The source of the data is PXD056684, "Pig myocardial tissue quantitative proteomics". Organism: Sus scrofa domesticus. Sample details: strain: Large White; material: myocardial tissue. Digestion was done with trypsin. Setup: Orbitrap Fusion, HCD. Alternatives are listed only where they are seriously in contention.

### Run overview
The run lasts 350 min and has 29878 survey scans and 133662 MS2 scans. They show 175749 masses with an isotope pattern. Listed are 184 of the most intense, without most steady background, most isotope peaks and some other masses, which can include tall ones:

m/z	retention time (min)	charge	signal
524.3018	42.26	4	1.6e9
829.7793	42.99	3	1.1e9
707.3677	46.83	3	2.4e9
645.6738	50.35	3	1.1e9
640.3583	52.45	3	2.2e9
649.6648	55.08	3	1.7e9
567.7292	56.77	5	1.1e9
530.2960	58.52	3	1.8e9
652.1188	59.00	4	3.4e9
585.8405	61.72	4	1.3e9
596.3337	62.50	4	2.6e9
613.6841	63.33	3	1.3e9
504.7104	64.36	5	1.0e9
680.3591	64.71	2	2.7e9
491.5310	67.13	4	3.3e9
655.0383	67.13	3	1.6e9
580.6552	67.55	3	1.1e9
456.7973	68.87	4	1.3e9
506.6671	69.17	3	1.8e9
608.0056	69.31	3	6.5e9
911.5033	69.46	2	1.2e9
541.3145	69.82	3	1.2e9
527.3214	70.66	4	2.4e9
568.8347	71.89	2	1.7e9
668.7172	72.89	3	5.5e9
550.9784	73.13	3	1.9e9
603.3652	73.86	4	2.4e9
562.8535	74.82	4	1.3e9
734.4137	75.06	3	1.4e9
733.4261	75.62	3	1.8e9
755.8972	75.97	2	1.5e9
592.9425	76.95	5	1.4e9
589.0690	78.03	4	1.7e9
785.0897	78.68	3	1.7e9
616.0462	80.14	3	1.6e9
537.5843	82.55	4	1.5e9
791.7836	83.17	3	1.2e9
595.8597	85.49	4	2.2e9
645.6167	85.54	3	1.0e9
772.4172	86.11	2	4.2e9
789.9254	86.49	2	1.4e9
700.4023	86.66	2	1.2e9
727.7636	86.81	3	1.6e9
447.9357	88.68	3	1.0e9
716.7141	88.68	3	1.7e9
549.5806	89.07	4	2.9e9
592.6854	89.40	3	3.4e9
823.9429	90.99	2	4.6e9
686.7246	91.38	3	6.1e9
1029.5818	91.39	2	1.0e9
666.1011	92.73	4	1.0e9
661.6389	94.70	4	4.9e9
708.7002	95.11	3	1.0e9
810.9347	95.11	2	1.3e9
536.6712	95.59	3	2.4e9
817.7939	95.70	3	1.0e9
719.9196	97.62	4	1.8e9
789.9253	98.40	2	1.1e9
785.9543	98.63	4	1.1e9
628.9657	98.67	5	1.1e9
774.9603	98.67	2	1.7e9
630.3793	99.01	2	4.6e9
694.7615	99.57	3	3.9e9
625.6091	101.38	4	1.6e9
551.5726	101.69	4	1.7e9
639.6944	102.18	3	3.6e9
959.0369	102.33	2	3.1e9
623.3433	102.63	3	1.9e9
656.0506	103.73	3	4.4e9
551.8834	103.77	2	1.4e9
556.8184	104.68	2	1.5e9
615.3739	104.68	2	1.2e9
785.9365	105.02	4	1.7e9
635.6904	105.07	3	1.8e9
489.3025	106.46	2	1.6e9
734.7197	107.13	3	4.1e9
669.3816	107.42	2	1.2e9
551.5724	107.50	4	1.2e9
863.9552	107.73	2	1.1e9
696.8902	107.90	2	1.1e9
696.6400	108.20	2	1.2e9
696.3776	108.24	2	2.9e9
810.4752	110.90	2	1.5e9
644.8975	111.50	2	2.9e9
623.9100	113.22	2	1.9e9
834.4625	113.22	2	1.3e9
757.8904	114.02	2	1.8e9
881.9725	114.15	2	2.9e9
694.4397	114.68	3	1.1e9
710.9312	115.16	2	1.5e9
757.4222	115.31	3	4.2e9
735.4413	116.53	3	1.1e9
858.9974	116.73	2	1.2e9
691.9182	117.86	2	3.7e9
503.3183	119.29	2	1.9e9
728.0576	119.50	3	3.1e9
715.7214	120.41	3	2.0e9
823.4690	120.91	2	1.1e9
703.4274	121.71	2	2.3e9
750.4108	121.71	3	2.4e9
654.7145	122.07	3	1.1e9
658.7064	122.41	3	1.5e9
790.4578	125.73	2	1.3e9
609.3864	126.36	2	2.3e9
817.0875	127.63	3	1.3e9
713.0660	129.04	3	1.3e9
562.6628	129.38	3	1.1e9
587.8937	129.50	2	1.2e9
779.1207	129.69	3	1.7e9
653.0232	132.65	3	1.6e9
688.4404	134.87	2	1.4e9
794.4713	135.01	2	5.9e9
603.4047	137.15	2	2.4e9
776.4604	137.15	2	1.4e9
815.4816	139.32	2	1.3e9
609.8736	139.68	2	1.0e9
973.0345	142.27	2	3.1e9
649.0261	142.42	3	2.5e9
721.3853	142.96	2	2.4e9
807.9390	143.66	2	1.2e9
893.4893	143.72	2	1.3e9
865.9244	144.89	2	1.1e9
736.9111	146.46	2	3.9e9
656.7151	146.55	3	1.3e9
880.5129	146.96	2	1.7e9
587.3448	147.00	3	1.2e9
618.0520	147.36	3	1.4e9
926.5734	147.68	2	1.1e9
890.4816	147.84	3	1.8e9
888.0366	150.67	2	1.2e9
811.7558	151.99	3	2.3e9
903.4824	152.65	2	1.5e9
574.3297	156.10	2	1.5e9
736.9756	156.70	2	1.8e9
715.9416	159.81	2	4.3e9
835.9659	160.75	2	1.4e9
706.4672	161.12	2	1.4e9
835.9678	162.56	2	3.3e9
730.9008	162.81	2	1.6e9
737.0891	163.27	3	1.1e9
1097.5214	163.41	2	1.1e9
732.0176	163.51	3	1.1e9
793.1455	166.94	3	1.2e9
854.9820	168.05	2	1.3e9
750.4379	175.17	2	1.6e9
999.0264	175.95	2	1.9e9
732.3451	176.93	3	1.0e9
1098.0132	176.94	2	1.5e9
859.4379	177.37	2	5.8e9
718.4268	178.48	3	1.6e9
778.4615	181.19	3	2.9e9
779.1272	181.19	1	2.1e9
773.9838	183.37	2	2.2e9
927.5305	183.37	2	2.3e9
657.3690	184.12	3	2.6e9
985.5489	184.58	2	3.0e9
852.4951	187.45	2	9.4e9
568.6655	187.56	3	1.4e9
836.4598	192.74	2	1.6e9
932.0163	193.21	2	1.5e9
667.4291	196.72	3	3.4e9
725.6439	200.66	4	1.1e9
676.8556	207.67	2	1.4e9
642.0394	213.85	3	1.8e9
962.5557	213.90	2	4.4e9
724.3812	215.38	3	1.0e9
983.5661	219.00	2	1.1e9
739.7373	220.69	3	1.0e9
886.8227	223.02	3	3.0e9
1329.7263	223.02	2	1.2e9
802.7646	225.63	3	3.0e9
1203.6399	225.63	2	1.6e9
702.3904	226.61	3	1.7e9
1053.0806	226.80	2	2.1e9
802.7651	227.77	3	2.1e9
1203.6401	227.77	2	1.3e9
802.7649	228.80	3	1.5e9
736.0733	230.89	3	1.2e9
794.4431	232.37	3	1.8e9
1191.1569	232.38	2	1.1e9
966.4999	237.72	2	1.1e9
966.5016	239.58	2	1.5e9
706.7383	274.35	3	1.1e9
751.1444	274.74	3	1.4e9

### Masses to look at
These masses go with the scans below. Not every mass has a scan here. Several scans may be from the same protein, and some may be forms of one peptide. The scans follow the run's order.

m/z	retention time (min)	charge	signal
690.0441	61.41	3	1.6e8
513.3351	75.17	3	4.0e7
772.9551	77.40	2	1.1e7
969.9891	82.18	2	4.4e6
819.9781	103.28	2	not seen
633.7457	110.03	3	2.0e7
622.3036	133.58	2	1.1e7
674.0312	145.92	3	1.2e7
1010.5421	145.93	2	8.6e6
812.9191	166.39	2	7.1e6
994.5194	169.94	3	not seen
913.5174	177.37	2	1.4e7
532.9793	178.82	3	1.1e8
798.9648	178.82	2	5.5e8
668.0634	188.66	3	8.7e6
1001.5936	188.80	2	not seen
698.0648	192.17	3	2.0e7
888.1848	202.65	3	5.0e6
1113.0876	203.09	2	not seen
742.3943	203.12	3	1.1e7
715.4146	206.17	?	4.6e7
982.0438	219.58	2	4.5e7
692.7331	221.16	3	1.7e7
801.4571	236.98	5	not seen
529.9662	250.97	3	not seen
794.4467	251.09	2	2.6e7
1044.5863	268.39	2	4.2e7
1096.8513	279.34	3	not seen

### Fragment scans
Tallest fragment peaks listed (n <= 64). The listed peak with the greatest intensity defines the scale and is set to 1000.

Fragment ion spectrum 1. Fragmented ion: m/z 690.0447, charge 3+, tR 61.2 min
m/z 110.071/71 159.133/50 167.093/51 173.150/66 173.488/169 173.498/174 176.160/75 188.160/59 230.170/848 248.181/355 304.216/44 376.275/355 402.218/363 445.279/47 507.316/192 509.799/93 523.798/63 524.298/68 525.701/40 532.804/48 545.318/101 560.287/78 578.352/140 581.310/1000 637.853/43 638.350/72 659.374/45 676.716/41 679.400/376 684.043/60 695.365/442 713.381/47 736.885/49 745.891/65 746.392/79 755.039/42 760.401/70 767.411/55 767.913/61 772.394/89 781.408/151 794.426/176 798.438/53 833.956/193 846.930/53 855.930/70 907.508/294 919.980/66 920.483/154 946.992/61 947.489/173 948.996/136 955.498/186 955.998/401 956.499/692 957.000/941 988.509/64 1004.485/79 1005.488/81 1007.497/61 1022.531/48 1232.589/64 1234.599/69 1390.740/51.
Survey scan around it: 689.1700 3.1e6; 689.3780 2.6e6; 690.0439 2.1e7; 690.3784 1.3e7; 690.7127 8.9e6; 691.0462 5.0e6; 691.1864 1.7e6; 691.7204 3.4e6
Peak annotations: 230.17 -> cleaved tag, 376.28 -> y(1), 402.22 -> b(2), 507.32 -> y(2), 523.80 -> b(6)++, 524.30 -> b(6)++ isotope, 560.29 -> b(4), 578.35 -> y(3), 581.31 -> b(7)++, 637.85 -> b(8)++, 679.40 -> y(4), 684.04 -> p-H2O+++, 695.37 -> b(9)++, 736.89 -> b(10)-H2O++, 745.89 -> b(10)++, 746.39 -> b(10)++ isotope, 781.41 -> b(11)++, 794.43 -> y(5), 798.44 -> y(10)++, 833.96 -> y(11)++, 846.93 -> b(12)++, 907.51 -> y(6), 1022.53 -> y(7)
Putative peptide: [TMT6plex]-GDASK[TMT6plex]EDIDTAMK[TMT6plex], 0.99
Protein: Hydroxyacyl-coenzyme A dehydrogenase, mitochondrial (HADH, P00348)

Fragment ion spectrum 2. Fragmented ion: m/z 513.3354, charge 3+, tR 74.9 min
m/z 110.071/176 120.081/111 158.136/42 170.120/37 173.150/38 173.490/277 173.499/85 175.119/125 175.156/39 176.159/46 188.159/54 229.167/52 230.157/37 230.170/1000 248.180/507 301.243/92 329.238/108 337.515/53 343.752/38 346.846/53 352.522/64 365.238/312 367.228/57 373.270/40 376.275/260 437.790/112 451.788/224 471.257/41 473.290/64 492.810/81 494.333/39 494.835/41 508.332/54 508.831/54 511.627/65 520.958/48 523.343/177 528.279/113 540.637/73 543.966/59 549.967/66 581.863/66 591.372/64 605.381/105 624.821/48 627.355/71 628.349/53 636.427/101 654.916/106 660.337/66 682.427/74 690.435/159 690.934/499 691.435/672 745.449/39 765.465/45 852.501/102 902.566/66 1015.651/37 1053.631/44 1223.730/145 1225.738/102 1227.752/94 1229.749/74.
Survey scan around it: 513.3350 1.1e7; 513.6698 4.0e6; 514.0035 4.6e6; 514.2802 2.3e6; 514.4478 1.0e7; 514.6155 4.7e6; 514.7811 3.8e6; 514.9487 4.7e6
Peak annotations: 120.08 -> imm(F), 230.17 -> cleaved tag, 301.24 -> a(1), 329.24 -> b(1), 343.75 -> b(2)++, 376.28 -> y(1), 451.79 -> b(4)++, 508.33 -> b(5)++, 508.83 -> b(5)++ isotope, 523.34 -> y(2), 581.86 -> b(6)++, 605.38 -> y(6)++, 636.43 -> y(3), 765.47 -> y(4), 852.50 -> y(5), 902.57 -> b(4), 1015.65 -> b(5)
Putative peptide: [TMT6plex]-VK[TMT6plex]SELFK[TMT6plex], 0.99
Protein: Hydroxyacyl-coenzyme A dehydrogenase, mitochondrial (HADH, P00348)

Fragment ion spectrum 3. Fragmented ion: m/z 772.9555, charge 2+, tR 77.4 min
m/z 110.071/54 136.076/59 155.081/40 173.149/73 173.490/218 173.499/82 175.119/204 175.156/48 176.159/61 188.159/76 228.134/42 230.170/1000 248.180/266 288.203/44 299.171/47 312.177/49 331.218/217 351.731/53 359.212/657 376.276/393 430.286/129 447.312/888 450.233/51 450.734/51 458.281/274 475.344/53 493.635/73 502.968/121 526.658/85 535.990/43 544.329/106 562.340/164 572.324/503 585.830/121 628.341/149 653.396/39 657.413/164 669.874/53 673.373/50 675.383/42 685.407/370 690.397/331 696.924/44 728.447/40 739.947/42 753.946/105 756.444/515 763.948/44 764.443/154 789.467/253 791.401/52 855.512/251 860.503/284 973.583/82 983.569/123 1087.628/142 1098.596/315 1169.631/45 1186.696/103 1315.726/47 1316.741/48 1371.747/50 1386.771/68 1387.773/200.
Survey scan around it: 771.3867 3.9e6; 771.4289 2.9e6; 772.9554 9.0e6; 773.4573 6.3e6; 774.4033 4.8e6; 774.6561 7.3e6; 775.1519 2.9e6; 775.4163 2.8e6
Peak annotations: 228.13 -> int NL, 230.17 -> cleaved tag, 299.17 -> int NLA, 331.22 -> a(1), 359.21 -> b(1), 376.28 -> y(1), 430.29 -> a(2), 447.31 -> y(2), 458.28 -> b(2), 544.33 -> y(3)-H2O, 562.34 -> y(3), 572.32 -> b(3), 657.41 -> a(4), 673.37 -> y(4)-NH3, 685.41 -> b(4), 690.40 -> y(4), 728.45 -> a(5), 756.44 -> b(5), 763.95 -> p-H2O++, 764.44 -> p-NH3++, 789.47 -> y(5), 855.51 -> b(6), 860.50 -> y(6), 973.58 -> y(7), 983.57 -> b(7), 1087.63 -> y(8), 1098.60 -> b(8), 1169.63 -> b(9), 1186.70 -> y(9)
Putative peptide: [TMT6plex]-EVNLAVQDAK[TMT6plex], 0.99
Protein: 4-trimethylaminobutyraldehyde dehydrogenase (ALDH9A1, Q29228)

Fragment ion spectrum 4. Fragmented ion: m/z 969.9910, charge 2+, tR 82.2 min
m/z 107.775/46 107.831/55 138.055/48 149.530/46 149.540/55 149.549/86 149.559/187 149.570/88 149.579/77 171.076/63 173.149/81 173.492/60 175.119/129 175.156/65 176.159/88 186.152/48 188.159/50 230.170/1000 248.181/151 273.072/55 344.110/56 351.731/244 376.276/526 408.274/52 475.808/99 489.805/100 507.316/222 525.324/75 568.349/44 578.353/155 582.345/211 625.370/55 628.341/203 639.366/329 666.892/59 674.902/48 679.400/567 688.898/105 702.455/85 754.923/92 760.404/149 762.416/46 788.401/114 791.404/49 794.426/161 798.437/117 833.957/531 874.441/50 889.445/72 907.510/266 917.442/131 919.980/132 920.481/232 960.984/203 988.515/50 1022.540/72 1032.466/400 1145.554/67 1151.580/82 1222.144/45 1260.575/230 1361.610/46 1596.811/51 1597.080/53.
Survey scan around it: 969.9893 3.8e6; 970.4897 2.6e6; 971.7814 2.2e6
Relative to scan 1, this peptide measures about 129.14 Da lighter. Shared peaks include that scan's y(1), y(2), y(3), y(4), y(5), y(6) and y(7).
Peak annotations: 230.17 -> cleaved tag, 376.28 -> y(1), 507.32 -> y(2), 578.35 -> y(3), 679.40 -> y(4), 760.40 -> a(5), 788.40 -> b(5), 794.43 -> y(5), 889.45 -> a(6), 907.51 -> y(6), 917.44 -> b(6), 960.98 -> p-H2O++, 1022.54 -> y(7), 1032.47 -> b(7), 1145.55 -> b(8), 1151.58 -> y(8), 1260.58 -> b(9)
Putative peptide: [TMT6plex]-GDASK[Succinyl]EDIDTAMK[TMT6plex], 0.90
Protein: Hydroxyacyl-coenzyme A dehydrogenase, mitochondrial (HADH, P00348)

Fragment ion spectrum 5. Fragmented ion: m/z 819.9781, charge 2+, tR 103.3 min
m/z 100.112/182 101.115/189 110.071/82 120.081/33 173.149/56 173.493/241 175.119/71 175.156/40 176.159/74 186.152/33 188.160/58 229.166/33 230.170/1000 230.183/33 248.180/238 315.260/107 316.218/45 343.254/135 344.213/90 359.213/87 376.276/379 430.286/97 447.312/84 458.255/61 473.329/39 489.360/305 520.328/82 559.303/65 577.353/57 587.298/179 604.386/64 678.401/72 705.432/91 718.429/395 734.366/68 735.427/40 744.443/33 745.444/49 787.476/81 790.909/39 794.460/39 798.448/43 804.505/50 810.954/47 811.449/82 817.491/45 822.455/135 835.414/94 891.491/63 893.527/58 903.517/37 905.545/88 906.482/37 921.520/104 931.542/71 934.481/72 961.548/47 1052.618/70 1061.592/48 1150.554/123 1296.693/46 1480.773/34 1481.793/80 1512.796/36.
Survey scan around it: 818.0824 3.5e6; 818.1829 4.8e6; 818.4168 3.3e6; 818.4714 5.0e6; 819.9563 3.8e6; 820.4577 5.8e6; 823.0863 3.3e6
Peak annotations: 120.08 -> imm(F), 230.17 -> cleaved tag, 315.26 -> a(1), 343.25 -> b(1), 376.28 -> y(1), 430.29 -> b(2), 520.33 -> y(3), 577.35 -> b(3), 678.40 -> b(4), 718.43 -> y(5), 735.43 -> b(5), 794.46 -> a(6), 817.49 -> y(6), 822.46 -> b(6), 893.53 -> a(7), 903.52 -> b(7)-H2O, 921.52 -> b(7), 961.55 -> y(8), 1296.69 -> y(11)
Putative peptide: [TMT6plex]-ISFTGSVPTGSK[TMT6plex], 0.99
Protein: 4-trimethylaminobutyraldehyde dehydrogenase (ALDH9A1, Q29228)
Probable second peptide in the scan: [TMT6plex]-NNEFTVTDLK[TMT6plex], charge 2, m/z 819.96; its peaks: 458.26 -> b(2), 489.36 -> y(2), 587.30 -> b(3), 604.39 -> y(3), 705.43 -> y(4), 734.37 -> b(4), 804.51 -> y(5), 835.41 -> b(5), 905.55 -> y(6), 934.48 -> b(6), 1052.62 -> y(7), 1150.55 -> b(8)

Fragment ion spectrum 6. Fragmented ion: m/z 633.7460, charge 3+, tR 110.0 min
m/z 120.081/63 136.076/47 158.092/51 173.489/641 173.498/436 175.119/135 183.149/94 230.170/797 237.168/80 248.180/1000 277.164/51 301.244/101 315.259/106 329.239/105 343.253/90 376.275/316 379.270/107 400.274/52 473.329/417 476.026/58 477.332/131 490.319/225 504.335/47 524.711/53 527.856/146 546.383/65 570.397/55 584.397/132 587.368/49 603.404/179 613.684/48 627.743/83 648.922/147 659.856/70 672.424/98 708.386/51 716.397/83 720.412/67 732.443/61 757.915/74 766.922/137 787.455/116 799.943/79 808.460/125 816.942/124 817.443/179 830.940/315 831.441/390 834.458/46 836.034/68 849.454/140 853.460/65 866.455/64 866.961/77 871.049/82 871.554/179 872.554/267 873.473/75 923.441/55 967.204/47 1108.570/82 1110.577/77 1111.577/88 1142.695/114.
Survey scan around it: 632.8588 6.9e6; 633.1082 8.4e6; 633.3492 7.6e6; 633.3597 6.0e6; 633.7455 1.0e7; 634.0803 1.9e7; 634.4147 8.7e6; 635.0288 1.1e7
Peak annotations: 230.17 -> cleaved tag, 376.28 -> y(1), 379.27 -> b(3)++, 400.27 -> b(2), 477.33 -> b(5)++, 490.32 -> y(3), 527.86 -> b(6)++, 584.40 -> b(7)++, 603.40 -> y(4), 627.74 -> p-H2O+++, 648.92 -> b(8)++, 732.44 -> y(5), 1142.70 -> y(9)
Putative peptide: [TMT6plex]-GIK[TMT6plex]PVTLELGGK[TMT6plex], 0.99
Protein: 4-trimethylaminobutyraldehyde dehydrogenase (ALDH9A1, Q29228)

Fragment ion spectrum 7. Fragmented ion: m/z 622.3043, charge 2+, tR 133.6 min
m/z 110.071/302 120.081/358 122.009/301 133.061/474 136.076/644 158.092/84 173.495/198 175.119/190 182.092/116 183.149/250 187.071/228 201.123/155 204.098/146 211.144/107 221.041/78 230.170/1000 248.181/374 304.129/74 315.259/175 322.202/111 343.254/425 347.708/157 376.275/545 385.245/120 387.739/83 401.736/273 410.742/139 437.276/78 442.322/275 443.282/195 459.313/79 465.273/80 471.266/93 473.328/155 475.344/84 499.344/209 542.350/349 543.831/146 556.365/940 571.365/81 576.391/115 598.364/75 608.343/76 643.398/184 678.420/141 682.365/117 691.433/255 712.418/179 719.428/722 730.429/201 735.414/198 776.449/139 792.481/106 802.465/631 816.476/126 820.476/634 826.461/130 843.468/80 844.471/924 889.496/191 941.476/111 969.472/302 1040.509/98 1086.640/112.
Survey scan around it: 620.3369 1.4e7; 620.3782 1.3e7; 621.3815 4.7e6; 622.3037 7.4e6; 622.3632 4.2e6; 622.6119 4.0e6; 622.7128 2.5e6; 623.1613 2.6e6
Peak annotations: no assignments
Putative peptide: no reliable match

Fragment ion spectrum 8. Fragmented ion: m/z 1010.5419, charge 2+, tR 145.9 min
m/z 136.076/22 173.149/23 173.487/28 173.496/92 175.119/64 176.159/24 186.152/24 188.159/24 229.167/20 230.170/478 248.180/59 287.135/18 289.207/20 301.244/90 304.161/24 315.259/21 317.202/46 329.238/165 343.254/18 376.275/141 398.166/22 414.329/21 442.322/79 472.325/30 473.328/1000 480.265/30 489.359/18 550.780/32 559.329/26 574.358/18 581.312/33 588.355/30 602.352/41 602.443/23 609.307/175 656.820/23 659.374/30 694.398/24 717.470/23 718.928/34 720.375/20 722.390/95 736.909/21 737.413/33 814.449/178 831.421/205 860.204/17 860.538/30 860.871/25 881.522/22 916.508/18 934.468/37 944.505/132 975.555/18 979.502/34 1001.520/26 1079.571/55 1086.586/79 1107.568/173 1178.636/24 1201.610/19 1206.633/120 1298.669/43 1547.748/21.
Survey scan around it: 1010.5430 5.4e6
Peak annotations: 136.08 -> imm(Y), 230.17 -> cleaved tag, 301.24 -> a(1), 329.24 -> b(1), 376.28 -> y(1), 414.33 -> a(2), 442.32 -> b(2), 473.33 -> y(2), 574.36 -> a(3), 588.36 -> y(3), 602.35 -> b(3), 659.37 -> b(4), 814.45 -> y(5), 831.42 -> b(6), 916.51 -> a(7), 944.51 -> b(7), 1079.57 -> a(8), 1107.57 -> b(8), 1178.64 -> a(9), 1206.63 -> b(9), 1547.75 -> b(12)
Putative peptide: [TMT6plex]-VLC[Carbamidomethyl]GGDLYVPEDPK[TMT6plex], 0.99
Protein: 4-trimethylaminobutyraldehyde dehydrogenase (ALDH9A1, Q29228)

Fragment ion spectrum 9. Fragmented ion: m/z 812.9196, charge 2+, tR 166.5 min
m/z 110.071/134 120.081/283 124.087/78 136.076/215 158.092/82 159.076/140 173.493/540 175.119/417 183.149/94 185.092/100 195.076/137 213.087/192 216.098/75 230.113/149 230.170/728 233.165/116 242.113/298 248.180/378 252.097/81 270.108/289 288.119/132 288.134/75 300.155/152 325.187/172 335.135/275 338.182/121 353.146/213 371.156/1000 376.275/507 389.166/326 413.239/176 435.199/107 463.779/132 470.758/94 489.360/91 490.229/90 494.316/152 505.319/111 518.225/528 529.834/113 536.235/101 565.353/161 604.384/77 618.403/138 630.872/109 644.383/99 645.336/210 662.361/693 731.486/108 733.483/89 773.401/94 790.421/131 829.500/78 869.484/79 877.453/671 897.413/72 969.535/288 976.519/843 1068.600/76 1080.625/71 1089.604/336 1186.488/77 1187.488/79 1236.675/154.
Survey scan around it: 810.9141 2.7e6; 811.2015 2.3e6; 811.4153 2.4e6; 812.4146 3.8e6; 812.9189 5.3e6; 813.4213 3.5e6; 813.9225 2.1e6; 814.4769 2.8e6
Peak annotations: 120.08 -> imm(F), 136.08 -> imm(Y), 158.09 -> y(1)-NH3, 159.08 -> int TG, 175.12 -> y(1), 213.09 -> b(2)-H2O, 216.10 -> int SQ, 270.11 -> b(3)-H2O, 288.12 -> b(3), 325.19 -> int PLN, 338.18 -> y(2), 371.16 -> b(4)-H2O, 389.17 -> b(4), 435.20 -> y(3)-NH3, 518.23 -> b(5)-H2O, 536.24 -> b(5), 645.34 -> y(5)-NH3, 662.36 -> y(5), 790.42 -> y(6), 877.45 -> y(7), 976.52 -> y(8), 1089.60 -> y(9), 1236.68 -> y(10)
Putative peptide: [Acetyl]-STGTFIVSQPLNYR, 0.99
Protein: 4-trimethylaminobutyraldehyde dehydrogenase (ALDH9A1, Q29228)

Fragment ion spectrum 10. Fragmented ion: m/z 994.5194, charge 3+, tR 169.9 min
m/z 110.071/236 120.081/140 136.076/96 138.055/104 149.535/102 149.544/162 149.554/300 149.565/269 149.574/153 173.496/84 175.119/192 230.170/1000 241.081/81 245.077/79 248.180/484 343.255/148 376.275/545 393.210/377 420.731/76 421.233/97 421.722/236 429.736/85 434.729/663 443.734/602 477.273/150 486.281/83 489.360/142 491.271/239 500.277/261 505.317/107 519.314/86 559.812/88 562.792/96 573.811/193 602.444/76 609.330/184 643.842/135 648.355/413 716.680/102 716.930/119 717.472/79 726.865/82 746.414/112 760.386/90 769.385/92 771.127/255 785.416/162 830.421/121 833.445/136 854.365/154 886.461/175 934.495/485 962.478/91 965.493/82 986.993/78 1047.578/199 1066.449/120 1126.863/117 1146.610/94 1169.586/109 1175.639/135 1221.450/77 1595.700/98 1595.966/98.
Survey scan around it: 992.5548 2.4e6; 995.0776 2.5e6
Peak annotations: 110.07 -> imm(H), 120.08 -> imm(F), 175.12 -> y(1), 230.17 -> cleaved tag, 393.21 -> b(5)++, 434.73 -> b(6)-H2O++, 443.73 -> b(6)++, 491.27 -> b(7)-H2O++, 500.28 -> b(7)++, 519.31 -> b(3), 573.81 -> b(8)++, 609.33 -> b(9)++, 643.84 -> b(10)-H2O++, 648.36 -> b(4), 746.41 -> y(7), 760.39 -> b(12)++, 785.42 -> b(5), 833.45 -> y(8), 886.46 -> b(6), 934.50 -> y(9), 1047.58 -> y(10), 1146.61 -> b(8), 1175.64 -> y(11)
Putative peptide: [TMT6plex]-FAAEHTIFASNTSSLQITSLANATTR, 0.99
Protein: Hydroxyacyl-coenzyme A dehydrogenase, mitochondrial (HADH, P00348)

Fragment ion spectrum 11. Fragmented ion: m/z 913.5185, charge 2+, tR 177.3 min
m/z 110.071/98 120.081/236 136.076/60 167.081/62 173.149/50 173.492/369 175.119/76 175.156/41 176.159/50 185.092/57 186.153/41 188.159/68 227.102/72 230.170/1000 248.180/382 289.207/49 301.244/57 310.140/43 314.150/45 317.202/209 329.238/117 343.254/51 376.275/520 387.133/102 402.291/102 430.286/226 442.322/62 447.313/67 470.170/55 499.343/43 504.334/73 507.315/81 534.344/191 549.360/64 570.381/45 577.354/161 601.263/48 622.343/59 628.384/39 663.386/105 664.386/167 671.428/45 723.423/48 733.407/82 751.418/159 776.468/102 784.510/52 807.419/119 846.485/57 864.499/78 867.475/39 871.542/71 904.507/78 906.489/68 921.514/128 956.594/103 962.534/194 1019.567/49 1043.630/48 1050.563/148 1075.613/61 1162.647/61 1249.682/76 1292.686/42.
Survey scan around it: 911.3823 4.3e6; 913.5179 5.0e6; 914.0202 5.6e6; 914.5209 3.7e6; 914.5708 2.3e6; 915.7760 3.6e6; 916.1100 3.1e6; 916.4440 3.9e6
Peak annotations: 120.08 -> imm(F), 230.17 -> cleaved tag, 289.21 -> a(1), 317.20 -> b(1), 376.28 -> y(1), 402.29 -> a(2), 430.29 -> b(2), 447.31 -> y(2), 534.34 -> y(3), 549.36 -> a(3), 577.35 -> b(3), 663.39 -> y(4), 664.39 -> b(4), 723.42 -> a(5), 733.41 -> b(5)-H2O, 751.42 -> b(5), 776.47 -> y(5), 846.49 -> b(6)-H2O, 864.50 -> b(6), 904.51 -> p-H2O++, 962.53 -> y(7), 1050.56 -> b(8), 1075.61 -> y(8), 1162.65 -> y(9), 1249.68 -> y(10), 1292.69 -> b(10)
Putative peptide: [TMT6plex]-SLFSSIGEIESAK[TMT6plex], 0.99
Protein: ELAV-like protein (ELAVL1, A0A8D1MVT4)
Probable second peptide in the scan: [TMT6plex]-TNFSQVLWMDK[TMT6plex], charge 2, m/z 914.00; its peaks: 622.34 -> y(3), 807.42 -> b(5), 906.49 -> b(6), 1019.57 -> b(7)

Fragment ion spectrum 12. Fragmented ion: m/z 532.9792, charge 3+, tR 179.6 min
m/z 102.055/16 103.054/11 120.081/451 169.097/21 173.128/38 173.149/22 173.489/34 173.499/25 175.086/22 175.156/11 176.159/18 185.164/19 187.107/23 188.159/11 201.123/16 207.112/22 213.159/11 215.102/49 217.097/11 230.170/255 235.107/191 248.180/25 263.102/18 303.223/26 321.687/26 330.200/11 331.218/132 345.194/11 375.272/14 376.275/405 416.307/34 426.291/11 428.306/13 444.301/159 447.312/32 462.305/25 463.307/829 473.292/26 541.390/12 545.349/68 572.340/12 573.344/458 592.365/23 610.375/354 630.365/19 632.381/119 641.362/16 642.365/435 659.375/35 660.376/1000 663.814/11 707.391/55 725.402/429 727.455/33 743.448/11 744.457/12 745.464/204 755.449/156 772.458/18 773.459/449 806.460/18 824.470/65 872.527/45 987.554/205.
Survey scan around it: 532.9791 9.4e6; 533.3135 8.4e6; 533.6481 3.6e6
Peak annotations: 102.06 -> imm(E), 120.08 -> imm(F), 173.13 -> int SL-CO, 185.16 -> int LV-CO, 187.11 -> int VD-CO, 201.12 -> int SL, 207.11 -> int FS-CO, 213.16 -> int LV, 215.10 -> int VD, 217.10 -> int FS-H2O, 230.17 -> cleaved tag, 235.11 -> int FS, 263.10 -> int DF, 303.22 -> a(1), 331.22 -> b(1), 376.28 -> y(1), 416.31 -> a(2), 426.29 -> b(2)-H2O, 444.30 -> b(2), 463.31 -> y(2), 545.35 -> a(3), 573.34 -> b(3), 592.37 -> y(3)-H2O, 610.38 -> y(3), 632.38 -> a(4), 642.37 -> b(4)-H2O, 660.38 -> b(4), 707.39 -> y(4)-H2O, 725.40 -> y(4), 745.46 -> a(5), 755.45 -> b(5)-H2O, 773.46 -> b(5), 806.46 -> y(5)-H2O, 824.47 -> y(5), 872.53 -> b(6), 987.55 -> b(7)
Putative peptide: [TMT6plex]-TLESLVDFSK[TMT6plex], 0.99
Protein: Hydroxyacyl-coenzyme A dehydrogenase, mitochondrial (HADH, P00348)

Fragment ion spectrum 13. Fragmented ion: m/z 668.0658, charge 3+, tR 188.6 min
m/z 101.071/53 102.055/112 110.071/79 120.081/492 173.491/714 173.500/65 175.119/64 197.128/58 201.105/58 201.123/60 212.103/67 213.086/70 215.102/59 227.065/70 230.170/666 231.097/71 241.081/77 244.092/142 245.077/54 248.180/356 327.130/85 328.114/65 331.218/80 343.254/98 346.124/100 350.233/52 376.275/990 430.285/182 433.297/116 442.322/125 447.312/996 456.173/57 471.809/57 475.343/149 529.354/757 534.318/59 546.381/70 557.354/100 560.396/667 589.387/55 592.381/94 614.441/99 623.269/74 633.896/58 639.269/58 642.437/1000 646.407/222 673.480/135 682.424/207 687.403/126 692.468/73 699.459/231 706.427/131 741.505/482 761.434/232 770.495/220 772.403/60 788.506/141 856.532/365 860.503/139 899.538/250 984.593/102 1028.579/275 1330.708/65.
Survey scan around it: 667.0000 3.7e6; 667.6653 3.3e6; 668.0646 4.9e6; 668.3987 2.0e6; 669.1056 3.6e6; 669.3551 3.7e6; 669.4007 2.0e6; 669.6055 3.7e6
Peak annotations: 101.07 -> imm(Q), 102.06 -> imm(E), 213.09 -> int TE-H2O, 215.10 -> int VD, 227.07 -> int ED-H2O, 230.17 -> cleaved tag, 231.10 -> int TE, 244.09 -> int DQ, 245.08 -> int ED, 328.11 -> int TED-H2O, 331.22 -> b(1), 346.12 -> int TED, 376.28 -> y(1), 430.29 -> b(2), 447.31 -> y(2), 529.35 -> b(3), 560.40 -> y(3), 614.44 -> a(4), 642.44 -> b(4), 673.48 -> y(4), 741.51 -> b(5), 770.50 -> y(5)-H2O, 788.51 -> y(5), 856.53 -> b(6), 899.54 -> y(6)-H2O, 984.59 -> b(7)
Putative peptide: [TMT6plex]-TVVLVDQTEDILAK[TMT6plex], 0.99
Protein: Hydroxyacyl-coenzyme A dehydrogenase, mitochondrial (HADH, P00348)

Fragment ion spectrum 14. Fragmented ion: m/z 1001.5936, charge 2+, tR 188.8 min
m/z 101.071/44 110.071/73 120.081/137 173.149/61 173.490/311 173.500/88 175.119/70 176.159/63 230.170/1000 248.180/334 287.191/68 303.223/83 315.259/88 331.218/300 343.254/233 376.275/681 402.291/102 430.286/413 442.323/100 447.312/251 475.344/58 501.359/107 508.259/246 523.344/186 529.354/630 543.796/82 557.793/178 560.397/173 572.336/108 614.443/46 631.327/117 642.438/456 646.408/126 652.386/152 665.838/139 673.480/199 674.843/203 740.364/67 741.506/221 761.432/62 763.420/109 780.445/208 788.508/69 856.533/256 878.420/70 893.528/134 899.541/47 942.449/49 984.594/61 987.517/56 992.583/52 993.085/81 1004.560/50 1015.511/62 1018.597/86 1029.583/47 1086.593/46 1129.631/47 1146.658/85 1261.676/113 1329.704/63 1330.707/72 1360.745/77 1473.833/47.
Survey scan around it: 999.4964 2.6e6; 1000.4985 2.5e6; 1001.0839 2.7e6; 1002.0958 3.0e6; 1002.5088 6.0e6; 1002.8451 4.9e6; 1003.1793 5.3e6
The same neutral mass as scan 13, in a different charge state and at about the same time. Shared peaks include scan 13's b(5), b(6), b(7), y(1), y(2), y(3), y(4) and y(5).
Peak annotations: 101.07 -> imm(Q), 230.17 -> cleaved tag, 303.22 -> a(1), 331.22 -> b(1), 376.28 -> y(1), 402.29 -> a(2), 430.29 -> b(2), 447.31 -> y(2), 501.36 -> a(3), 529.35 -> b(3), 560.40 -> y(3), 614.44 -> a(4), 642.44 -> b(4), 673.48 -> y(4), 741.51 -> b(5), 788.51 -> y(5), 856.53 -> b(6), 899.54 -> y(6)-H2O, 984.59 -> b(7), 992.58 -> p-H2O++, 993.09 -> p-NH3++, 1018.60 -> y(7), 1129.63 -> y(8)-NH3, 1146.66 -> y(8), 1261.68 -> y(9), 1329.70 -> b(10), 1330.71 -> b(10) isotope, 1360.75 -> y(10), 1473.83 -> y(11)
Putative peptide: [TMT6plex]-TVVLVDQTEDILAK[TMT6plex], 0.99
Protein: Hydroxyacyl-coenzyme A dehydrogenase, mitochondrial (HADH, P00348)

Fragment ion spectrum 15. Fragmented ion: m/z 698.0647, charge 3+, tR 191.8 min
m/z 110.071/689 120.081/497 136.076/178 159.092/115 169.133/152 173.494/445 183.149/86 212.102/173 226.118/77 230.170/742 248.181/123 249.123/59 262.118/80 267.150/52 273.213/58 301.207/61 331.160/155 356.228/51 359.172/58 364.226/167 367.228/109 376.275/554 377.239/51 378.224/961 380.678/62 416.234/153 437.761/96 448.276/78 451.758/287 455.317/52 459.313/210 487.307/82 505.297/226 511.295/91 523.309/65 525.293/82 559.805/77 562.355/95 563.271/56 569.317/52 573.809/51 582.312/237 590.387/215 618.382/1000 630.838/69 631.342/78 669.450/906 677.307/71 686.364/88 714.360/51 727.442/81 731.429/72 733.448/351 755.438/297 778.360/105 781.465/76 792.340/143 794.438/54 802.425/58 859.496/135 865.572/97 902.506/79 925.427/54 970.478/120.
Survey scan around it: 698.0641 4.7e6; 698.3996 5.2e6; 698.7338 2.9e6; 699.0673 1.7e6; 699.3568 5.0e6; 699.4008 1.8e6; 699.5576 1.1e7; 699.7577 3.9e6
Peak annotations: 110.07 -> imm(H), 120.08 -> imm(F), 212.10 -> int NP, 230.17 -> cleaved tag, 262.12 -> int FN, 359.17 -> int FNP, 367.23 -> y(4)++, 376.28 -> y(1), 377.24 -> b(1), 378.22 -> b(5)++, 448.28 -> b(2), 451.76 -> b(6)++, 459.31 -> y(2)-CH4SO, 505.30 -> b(3), 523.31 -> y(2), 525.29 -> b(7)++, 582.31 -> b(8)++, 590.39 -> a(4), 618.38 -> b(4), 630.84 -> b(9)++, 631.34 -> b(9)++ isotope, 669.45 -> y(4)-CH4SO, 727.44 -> a(5), 733.45 -> y(4), 755.44 -> b(5), 865.57 -> y(6)-CH4SO, 902.51 -> b(6)
Putative peptide: [TMT6plex]-FAGLHFFNPVPLM[Oxidation]K[TMT6plex], 0.99
Protein: Hydroxyacyl-coenzyme A dehydrogenase, mitochondrial (HADH, P00348)

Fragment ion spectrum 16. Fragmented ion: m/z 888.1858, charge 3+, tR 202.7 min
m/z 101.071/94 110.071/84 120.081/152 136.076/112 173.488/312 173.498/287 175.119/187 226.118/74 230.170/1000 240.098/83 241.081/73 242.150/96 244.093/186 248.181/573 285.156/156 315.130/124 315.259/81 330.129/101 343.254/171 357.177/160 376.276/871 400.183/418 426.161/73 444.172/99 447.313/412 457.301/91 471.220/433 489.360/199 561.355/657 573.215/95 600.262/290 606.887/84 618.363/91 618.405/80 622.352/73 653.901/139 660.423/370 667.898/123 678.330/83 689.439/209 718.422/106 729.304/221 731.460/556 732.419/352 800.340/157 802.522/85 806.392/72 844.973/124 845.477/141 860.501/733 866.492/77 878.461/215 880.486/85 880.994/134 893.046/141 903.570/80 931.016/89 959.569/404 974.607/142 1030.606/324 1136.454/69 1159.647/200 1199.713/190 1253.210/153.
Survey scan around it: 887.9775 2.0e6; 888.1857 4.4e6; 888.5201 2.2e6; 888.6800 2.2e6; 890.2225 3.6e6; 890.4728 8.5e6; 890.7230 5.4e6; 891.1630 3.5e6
Peak annotations: 101.07 -> imm(Q), 120.08 -> imm(F), 230.17 -> cleaved tag, 315.26 -> a(1), 343.25 -> b(1), 376.28 -> y(1), 489.36 -> y(2), 618.36 -> b(6)++, 618.41 -> y(3), 622.35 -> a(3), 667.90 -> b(7)++, 689.44 -> y(4), 732.42 -> b(8)++, 802.52 -> y(5), 844.97 -> b(10)++, 845.48 -> b(10)++ isotope, 878.46 -> b(5), 880.49 -> b(11)++, 880.99 -> b(11)++ isotope, 893.05 -> y(12)++, 903.57 -> y(6), 931.02 -> b(12)++, 974.61 -> y(7), 1199.71 -> y(9)
Putative peptide: [TMT6plex]-LC[Carbamidomethyl]FLDK[TMT6plex]VEPQATIAEIK[TMT6plex], 0.99
Protein: Trans-2,3-enoyl-CoA reductase (TECR, A0A287BLP6)

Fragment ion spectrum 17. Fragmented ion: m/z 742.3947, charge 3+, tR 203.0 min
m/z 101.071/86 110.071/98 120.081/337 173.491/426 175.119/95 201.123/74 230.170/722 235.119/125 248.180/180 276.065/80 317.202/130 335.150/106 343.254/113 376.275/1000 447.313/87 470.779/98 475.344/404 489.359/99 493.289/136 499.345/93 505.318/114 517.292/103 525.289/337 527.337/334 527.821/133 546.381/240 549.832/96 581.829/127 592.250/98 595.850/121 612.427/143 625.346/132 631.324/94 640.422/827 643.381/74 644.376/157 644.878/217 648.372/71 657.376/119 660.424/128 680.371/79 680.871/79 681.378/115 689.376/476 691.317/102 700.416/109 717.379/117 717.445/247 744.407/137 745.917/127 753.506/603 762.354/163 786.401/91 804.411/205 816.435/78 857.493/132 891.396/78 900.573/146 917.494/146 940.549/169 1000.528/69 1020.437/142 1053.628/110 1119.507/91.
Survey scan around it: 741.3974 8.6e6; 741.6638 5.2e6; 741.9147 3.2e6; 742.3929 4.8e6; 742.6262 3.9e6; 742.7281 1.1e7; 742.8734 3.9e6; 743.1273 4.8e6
Peak annotations: 120.08 -> imm(F), 230.17 -> cleaved tag, 317.20 -> b(1), 376.28 -> y(1), 475.34 -> y(2), 499.35 -> a(3), 527.34 -> b(3), 546.38 -> y(3), 612.43 -> a(4), 640.42 -> b(4), 660.42 -> y(4), 700.42 -> y(5)-NH3, 717.45 -> y(5), 753.51 -> b(5), 900.57 -> b(6)
Putative peptide: [TMT6plex]-SPLIIFSDC[Carbamidomethyl]DMGNAVK[TMT6plex], 0.99
Protein: 4-trimethylaminobutyraldehyde dehydrogenase (ALDH9A1, Q29228)

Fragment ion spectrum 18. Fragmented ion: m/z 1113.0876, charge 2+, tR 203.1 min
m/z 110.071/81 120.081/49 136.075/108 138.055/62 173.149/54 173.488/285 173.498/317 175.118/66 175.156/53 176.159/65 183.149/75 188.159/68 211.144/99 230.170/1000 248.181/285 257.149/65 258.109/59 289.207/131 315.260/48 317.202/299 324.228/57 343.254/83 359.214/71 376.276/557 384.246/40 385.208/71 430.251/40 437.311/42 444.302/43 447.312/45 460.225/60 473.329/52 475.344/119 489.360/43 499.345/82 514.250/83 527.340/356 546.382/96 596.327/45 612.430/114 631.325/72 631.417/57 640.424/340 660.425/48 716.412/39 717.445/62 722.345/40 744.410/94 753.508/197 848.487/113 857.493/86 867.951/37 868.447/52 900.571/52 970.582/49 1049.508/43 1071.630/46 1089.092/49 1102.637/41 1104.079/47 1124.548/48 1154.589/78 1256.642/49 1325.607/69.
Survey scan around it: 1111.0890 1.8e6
Same neutral mass as scan 17, at another charge and at about the same time. Shared peaks include scan 17's b(4), b(5), b(6), y(1), y(2), y(3), y(4) and y(5).
Peak annotations: 120.08 -> imm(F), 230.17 -> cleaved tag, 289.21 -> a(1), 317.20 -> b(1), 324.23 -> int PLI, 376.28 -> y(1), 437.31 -> int PLII, 475.34 -> y(2), 499.35 -> a(3), 527.34 -> b(3), 546.38 -> y(3), 612.43 -> a(4), 640.42 -> b(4), 660.43 -> y(4), 717.45 -> y(5), 753.51 -> b(5), 848.49 -> y(6), 900.57 -> b(6), 1102.64 -> b(8), 1104.08 -> p-H2O++, 1325.61 -> y(10)
Putative peptide: [TMT6plex]-SPLIIFSDC[Carbamidomethyl]DMGNAVK[TMT6plex], 0.99
Protein: 4-trimethylaminobutyraldehyde dehydrogenase (ALDH9A1, Q29228)

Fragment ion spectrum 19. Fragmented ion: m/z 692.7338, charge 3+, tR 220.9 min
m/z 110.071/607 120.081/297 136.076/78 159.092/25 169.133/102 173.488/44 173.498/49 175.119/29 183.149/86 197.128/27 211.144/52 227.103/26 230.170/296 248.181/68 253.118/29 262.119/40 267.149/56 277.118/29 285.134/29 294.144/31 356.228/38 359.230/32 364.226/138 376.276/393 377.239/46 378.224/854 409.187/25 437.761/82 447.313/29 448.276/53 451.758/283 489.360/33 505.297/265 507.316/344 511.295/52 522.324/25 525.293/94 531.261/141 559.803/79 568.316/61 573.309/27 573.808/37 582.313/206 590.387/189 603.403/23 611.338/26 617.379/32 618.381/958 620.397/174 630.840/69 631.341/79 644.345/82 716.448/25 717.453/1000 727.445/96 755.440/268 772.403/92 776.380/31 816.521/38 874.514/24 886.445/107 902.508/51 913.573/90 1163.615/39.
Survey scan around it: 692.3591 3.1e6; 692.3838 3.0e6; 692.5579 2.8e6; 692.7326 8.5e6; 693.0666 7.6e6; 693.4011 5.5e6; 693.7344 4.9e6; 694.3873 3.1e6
Compared with scan 15, this peptide measures about 15.99 Da lighter. Recurring here: scan 15's b(5), b(5)++, b(6), b(6)++, b(7)++, b(8)++, b(9)++ and y(1). Shifted by that mass, divided by the ion's charge: scan 15's y(2) to 507.32, y(4) to 717.45, y(4)++ to 359.23.
Peak annotations: 110.07 -> imm(H), 120.08 -> imm(F), 169.13 -> int PV-CO, 183.15 -> int PL-CO, 197.13 -> int PV, 211.14 -> int PL, 230.17 -> cleaved tag, 262.12 -> int FN, 285.13 -> int HF, 359.23 -> y(4)++, 376.28 -> y(1), 377.24 -> b(1), 378.22 -> b(5)++, 409.19 -> int FFN, 448.28 -> b(2), 451.76 -> b(6)++, 505.30 -> b(3), 507.32 -> y(2), 525.29 -> b(7)++, 573.31 -> b(8)-H2O++, 573.81 -> b(8)-H2O++ isotope, 582.31 -> b(8)++, 590.39 -> a(4), 618.38 -> b(4), 620.40 -> y(3), 630.84 -> b(9)++, 631.34 -> b(9)++ isotope, 717.45 -> y(4), 727.45 -> a(5), 755.44 -> b(5), 816.52 -> y(5), 874.51 -> a(6), 902.51 -> b(6), 913.57 -> y(6), 1163.62 -> b(8)
Putative peptide: [TMT6plex]-FAGLHFFNPVPLMK[TMT6plex], 0.99
Protein: Hydroxyacyl-coenzyme A dehydrogenase, mitochondrial (HADH, P00348)

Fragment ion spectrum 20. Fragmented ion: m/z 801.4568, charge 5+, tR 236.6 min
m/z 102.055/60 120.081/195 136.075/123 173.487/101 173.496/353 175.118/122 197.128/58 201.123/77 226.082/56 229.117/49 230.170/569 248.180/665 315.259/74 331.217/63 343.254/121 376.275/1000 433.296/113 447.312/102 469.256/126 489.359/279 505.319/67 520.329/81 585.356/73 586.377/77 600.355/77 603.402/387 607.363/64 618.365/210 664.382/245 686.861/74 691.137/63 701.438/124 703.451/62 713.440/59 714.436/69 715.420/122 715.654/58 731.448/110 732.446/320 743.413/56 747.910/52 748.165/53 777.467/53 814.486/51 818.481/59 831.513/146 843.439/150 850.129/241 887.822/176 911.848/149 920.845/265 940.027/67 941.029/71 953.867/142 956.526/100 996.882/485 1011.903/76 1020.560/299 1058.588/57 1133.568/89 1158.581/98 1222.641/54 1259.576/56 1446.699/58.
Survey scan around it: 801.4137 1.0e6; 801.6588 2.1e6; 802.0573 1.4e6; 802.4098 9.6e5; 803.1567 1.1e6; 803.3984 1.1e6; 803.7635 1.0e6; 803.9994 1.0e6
Peak annotations: 102.06 -> imm(E), 230.17 -> cleaved tag, 331.22 -> b(1), 376.28 -> y(1), 586.38 -> y(6)-NH3++, 600.36 -> b(4)-H2O, 618.37 -> b(4), 703.45 -> a(5), 713.44 -> b(5)-H2O, 731.45 -> b(5), 732.45 -> b(5) isotope, 818.48 -> b(6), 1222.64 -> b(10)
Putative peptide: [TMT6plex]-TLSSISTSTDAASVVHSTDLVVEAIVENLK[TMT6plex]VK[TMT6plex] via the M+2 peak, 0.55; [TMT6plex]-TLSSISTSTDAASVVHSTDLVVEAIVEN[Deamidated]LK[TMT6plex]VK[TMT6plex] via the M+1 peak, 0.05
Protein: Hydroxyacyl-coenzyme A dehydrogenase, mitochondrial (HADH, P00348), if the peptide is right

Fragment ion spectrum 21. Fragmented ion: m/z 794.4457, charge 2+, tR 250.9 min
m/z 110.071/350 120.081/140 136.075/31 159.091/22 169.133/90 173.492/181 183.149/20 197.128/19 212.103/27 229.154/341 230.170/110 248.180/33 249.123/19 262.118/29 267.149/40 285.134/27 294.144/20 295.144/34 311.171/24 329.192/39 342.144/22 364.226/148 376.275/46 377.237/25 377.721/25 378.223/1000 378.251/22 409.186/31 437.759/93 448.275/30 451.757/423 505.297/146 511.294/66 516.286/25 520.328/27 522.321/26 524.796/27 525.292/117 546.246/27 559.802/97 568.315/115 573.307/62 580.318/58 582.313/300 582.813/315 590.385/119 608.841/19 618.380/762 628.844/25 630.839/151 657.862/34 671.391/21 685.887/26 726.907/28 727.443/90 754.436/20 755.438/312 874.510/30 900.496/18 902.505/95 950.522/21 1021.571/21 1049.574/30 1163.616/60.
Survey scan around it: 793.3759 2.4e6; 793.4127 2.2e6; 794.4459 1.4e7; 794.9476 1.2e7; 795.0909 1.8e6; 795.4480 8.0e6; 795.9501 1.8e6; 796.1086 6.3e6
Compared with scan 19, this peptide measures about 488.30 Da lighter. Recurring here: scan 19's b(4), b(5), b(6), b(6)++, b(7)++, b(8), b(8)++ and b(9)++. Shifted by that mass: scan 19's y(4) to 229.15 (y(2) here).
Peak annotations: 110.07 -> imm(H), 120.08 -> imm(F), 169.13 -> int PV-CO, 197.13 -> int PV, 212.10 -> int NP, 229.15 -> y(2), 230.17 -> cleaved tag, 262.12 -> int FN, 267.15 -> int FF-CO, 285.13 -> int HF, 295.14 -> int FF, 311.17 -> int NPV, 377.24 -> b(1), 409.19 -> int FFN, 448.28 -> b(2), 451.76 -> b(6)++, 505.30 -> b(3), 516.29 -> b(7)-H2O++, 525.29 -> b(7)++, 546.25 -> int HFFN, 573.31 -> b(8)-H2O++, 582.31 -> b(8)++, 582.81 -> b(8)++ isotope, 590.39 -> a(4), 618.38 -> b(4), 630.84 -> b(9)++, 727.44 -> a(5), 755.44 -> b(5), 874.51 -> a(6), 902.51 -> b(6), 1049.57 -> b(7), 1163.62 -> b(8)
Putative peptide: [TMT6plex]-FAGLHFFNPVPL, 0.99
Protein: Hydroxyacyl-coenzyme A dehydrogenase, mitochondrial (HADH, P00348)

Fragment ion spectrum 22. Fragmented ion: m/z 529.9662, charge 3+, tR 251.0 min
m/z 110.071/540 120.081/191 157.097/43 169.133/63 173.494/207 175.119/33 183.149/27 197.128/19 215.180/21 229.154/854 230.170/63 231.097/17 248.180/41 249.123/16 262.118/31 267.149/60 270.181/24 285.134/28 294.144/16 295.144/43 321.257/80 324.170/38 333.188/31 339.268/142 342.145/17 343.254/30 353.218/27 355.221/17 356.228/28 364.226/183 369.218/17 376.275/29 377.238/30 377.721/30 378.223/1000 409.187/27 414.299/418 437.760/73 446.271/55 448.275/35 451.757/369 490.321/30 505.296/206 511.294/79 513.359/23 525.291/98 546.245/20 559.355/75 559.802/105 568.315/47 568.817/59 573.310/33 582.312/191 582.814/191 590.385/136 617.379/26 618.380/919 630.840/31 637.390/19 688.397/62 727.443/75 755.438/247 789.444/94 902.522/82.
The same neutral mass as scan 21, at another charge and at about the same time. The peaks in common include scan 21's b(3), b(4), b(5), b(6)++, b(7)++, b(8)++, b(9)++ and y(2).
Peak annotations: 110.07 -> imm(H), 120.08 -> imm(F), 169.13 -> int PV-CO, 197.13 -> int PV, 229.15 -> y(2), 230.17 -> cleaved tag, 262.12 -> int FN, 267.15 -> int FF-CO, 285.13 -> int HF, 295.14 -> int FF, 369.22 -> b(5)-H2O++, 377.24 -> b(1), 378.22 -> b(5)++, 409.19 -> int FFN, 448.28 -> b(2), 451.76 -> b(6)++, 505.30 -> b(3), 525.29 -> b(7)++, 546.25 -> int HFFN, 573.31 -> b(8)-H2O++, 582.31 -> b(8)++, 582.81 -> b(8)++ isotope, 590.39 -> a(4), 618.38 -> b(4), 630.84 -> b(9)++, 727.44 -> a(5), 755.44 -> b(5)
Putative peptide: [TMT6plex]-FAGLHFFNPVPL, 0.99
Protein: Hydroxyacyl-coenzyme A dehydrogenase, mitochondrial (HADH, P00348)

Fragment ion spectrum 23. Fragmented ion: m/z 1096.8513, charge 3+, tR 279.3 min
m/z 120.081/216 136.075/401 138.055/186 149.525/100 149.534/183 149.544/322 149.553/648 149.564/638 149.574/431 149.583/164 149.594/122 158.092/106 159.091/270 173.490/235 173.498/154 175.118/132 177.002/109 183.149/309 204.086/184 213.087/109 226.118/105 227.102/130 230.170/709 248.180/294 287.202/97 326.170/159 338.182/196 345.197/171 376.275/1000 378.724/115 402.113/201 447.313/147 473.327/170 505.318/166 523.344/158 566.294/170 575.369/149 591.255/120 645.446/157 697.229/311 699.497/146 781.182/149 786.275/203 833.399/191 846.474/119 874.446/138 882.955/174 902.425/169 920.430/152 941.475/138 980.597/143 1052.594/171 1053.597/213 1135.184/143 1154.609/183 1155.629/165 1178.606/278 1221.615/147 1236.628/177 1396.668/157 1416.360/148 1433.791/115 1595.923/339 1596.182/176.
Peak annotations: no assignments
Putative peptide: none found

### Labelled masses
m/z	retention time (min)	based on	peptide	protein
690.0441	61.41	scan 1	[TMT6plex]-GDASK[TMT6plex]EDIDTAMK[TMT6plex]	HADH
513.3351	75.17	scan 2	[TMT6plex]-VK[TMT6plex]SELFK[TMT6plex]	HADH
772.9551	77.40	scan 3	[TMT6plex]-EVNLAVQDAK[TMT6plex]	ALDH9A1
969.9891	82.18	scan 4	[TMT6plex]-GDASK[Succinyl]EDIDTAMK[TMT6plex]	HADH
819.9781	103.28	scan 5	[TMT6plex]-ISFTGSVPTGSK[TMT6plex]	ALDH9A1
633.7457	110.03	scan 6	[TMT6plex]-GIK[TMT6plex]PVTLELGGK[TMT6plex]	ALDH9A1
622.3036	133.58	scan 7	not assigned	-
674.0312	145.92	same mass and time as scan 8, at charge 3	[TMT6plex]-VLC[Carbamidomethyl]GGDLYVPEDPK[TMT6plex]	ALDH9A1
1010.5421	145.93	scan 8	[TMT6plex]-VLC[Carbamidomethyl]GGDLYVPEDPK[TMT6plex]	ALDH9A1
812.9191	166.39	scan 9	[Acetyl]-STGTFIVSQPLNYR	ALDH9A1
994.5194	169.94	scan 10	[TMT6plex]-FAAEHTIFASNTSSLQITSLANATTR	HADH
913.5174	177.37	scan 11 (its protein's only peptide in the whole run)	[TMT6plex]-SLFSSIGEIESAK[TMT6plex]	ELAVL1 (rests on one peptide)
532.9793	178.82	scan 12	[TMT6plex]-TLESLVDFSK[TMT6plex]	HADH
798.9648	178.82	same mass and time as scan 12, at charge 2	[TMT6plex]-TLESLVDFSK[TMT6plex]	HADH
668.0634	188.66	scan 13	[TMT6plex]-TVVLVDQTEDILAK[TMT6plex]	HADH
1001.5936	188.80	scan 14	[TMT6plex]-TVVLVDQTEDILAK[TMT6plex]	HADH
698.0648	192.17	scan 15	[TMT6plex]-FAGLHFFNPVPLM[Oxidation]K[TMT6plex]	HADH
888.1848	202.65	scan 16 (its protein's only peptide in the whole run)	[TMT6plex]-LC[Carbamidomethyl]FLDK[TMT6plex]VEPQATIAEIK[TMT6plex]	TECR (rests on one peptide)
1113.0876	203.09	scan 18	[TMT6plex]-SPLIIFSDC[Carbamidomethyl]DMGNAVK[TMT6plex]	ALDH9A1
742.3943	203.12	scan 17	[TMT6plex]-SPLIIFSDC[Carbamidomethyl]DMGNAVK[TMT6plex]	ALDH9A1
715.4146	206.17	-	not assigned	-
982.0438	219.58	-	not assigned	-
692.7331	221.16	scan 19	[TMT6plex]-FAGLHFFNPVPLMK[TMT6plex]	HADH
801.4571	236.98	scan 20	[TMT6plex]-TLSSISTSTDAASVVHSTDLVVEAIVENLK[TMT6plex]VK[TMT6plex] via the M+2 peak (uncertain)	HADH, if the peptide is right
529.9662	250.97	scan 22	[TMT6plex]-FAGLHFFNPVPL	HADH
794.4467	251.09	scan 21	[TMT6plex]-FAGLHFFNPVPL	HADH
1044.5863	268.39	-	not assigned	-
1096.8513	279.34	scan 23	not assigned	-

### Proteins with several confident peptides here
- Scans 1, 2, 4, 10, 12, 13, 14, 15, 19, 21 and 22: 7 peptides of Hydroxyacyl-coenzyme A dehydrogenase, mitochondrial (HADH, P00348). These scans cover residues 52-65, 126-132, 137-162, 166-179, 193-202 and 237-249 of its 314 residues. Scan 20 may belong here too.
- Scans 3, 5, 6, 8, 9, 17 and 18: 6 peptides of 4-trimethylaminobutyraldehyde dehydrogenase (ALDH9A1, Q29228). These scans cover residues 2-15, 50-59, 228-239, 247-274 and 353-366 of its 494 residues.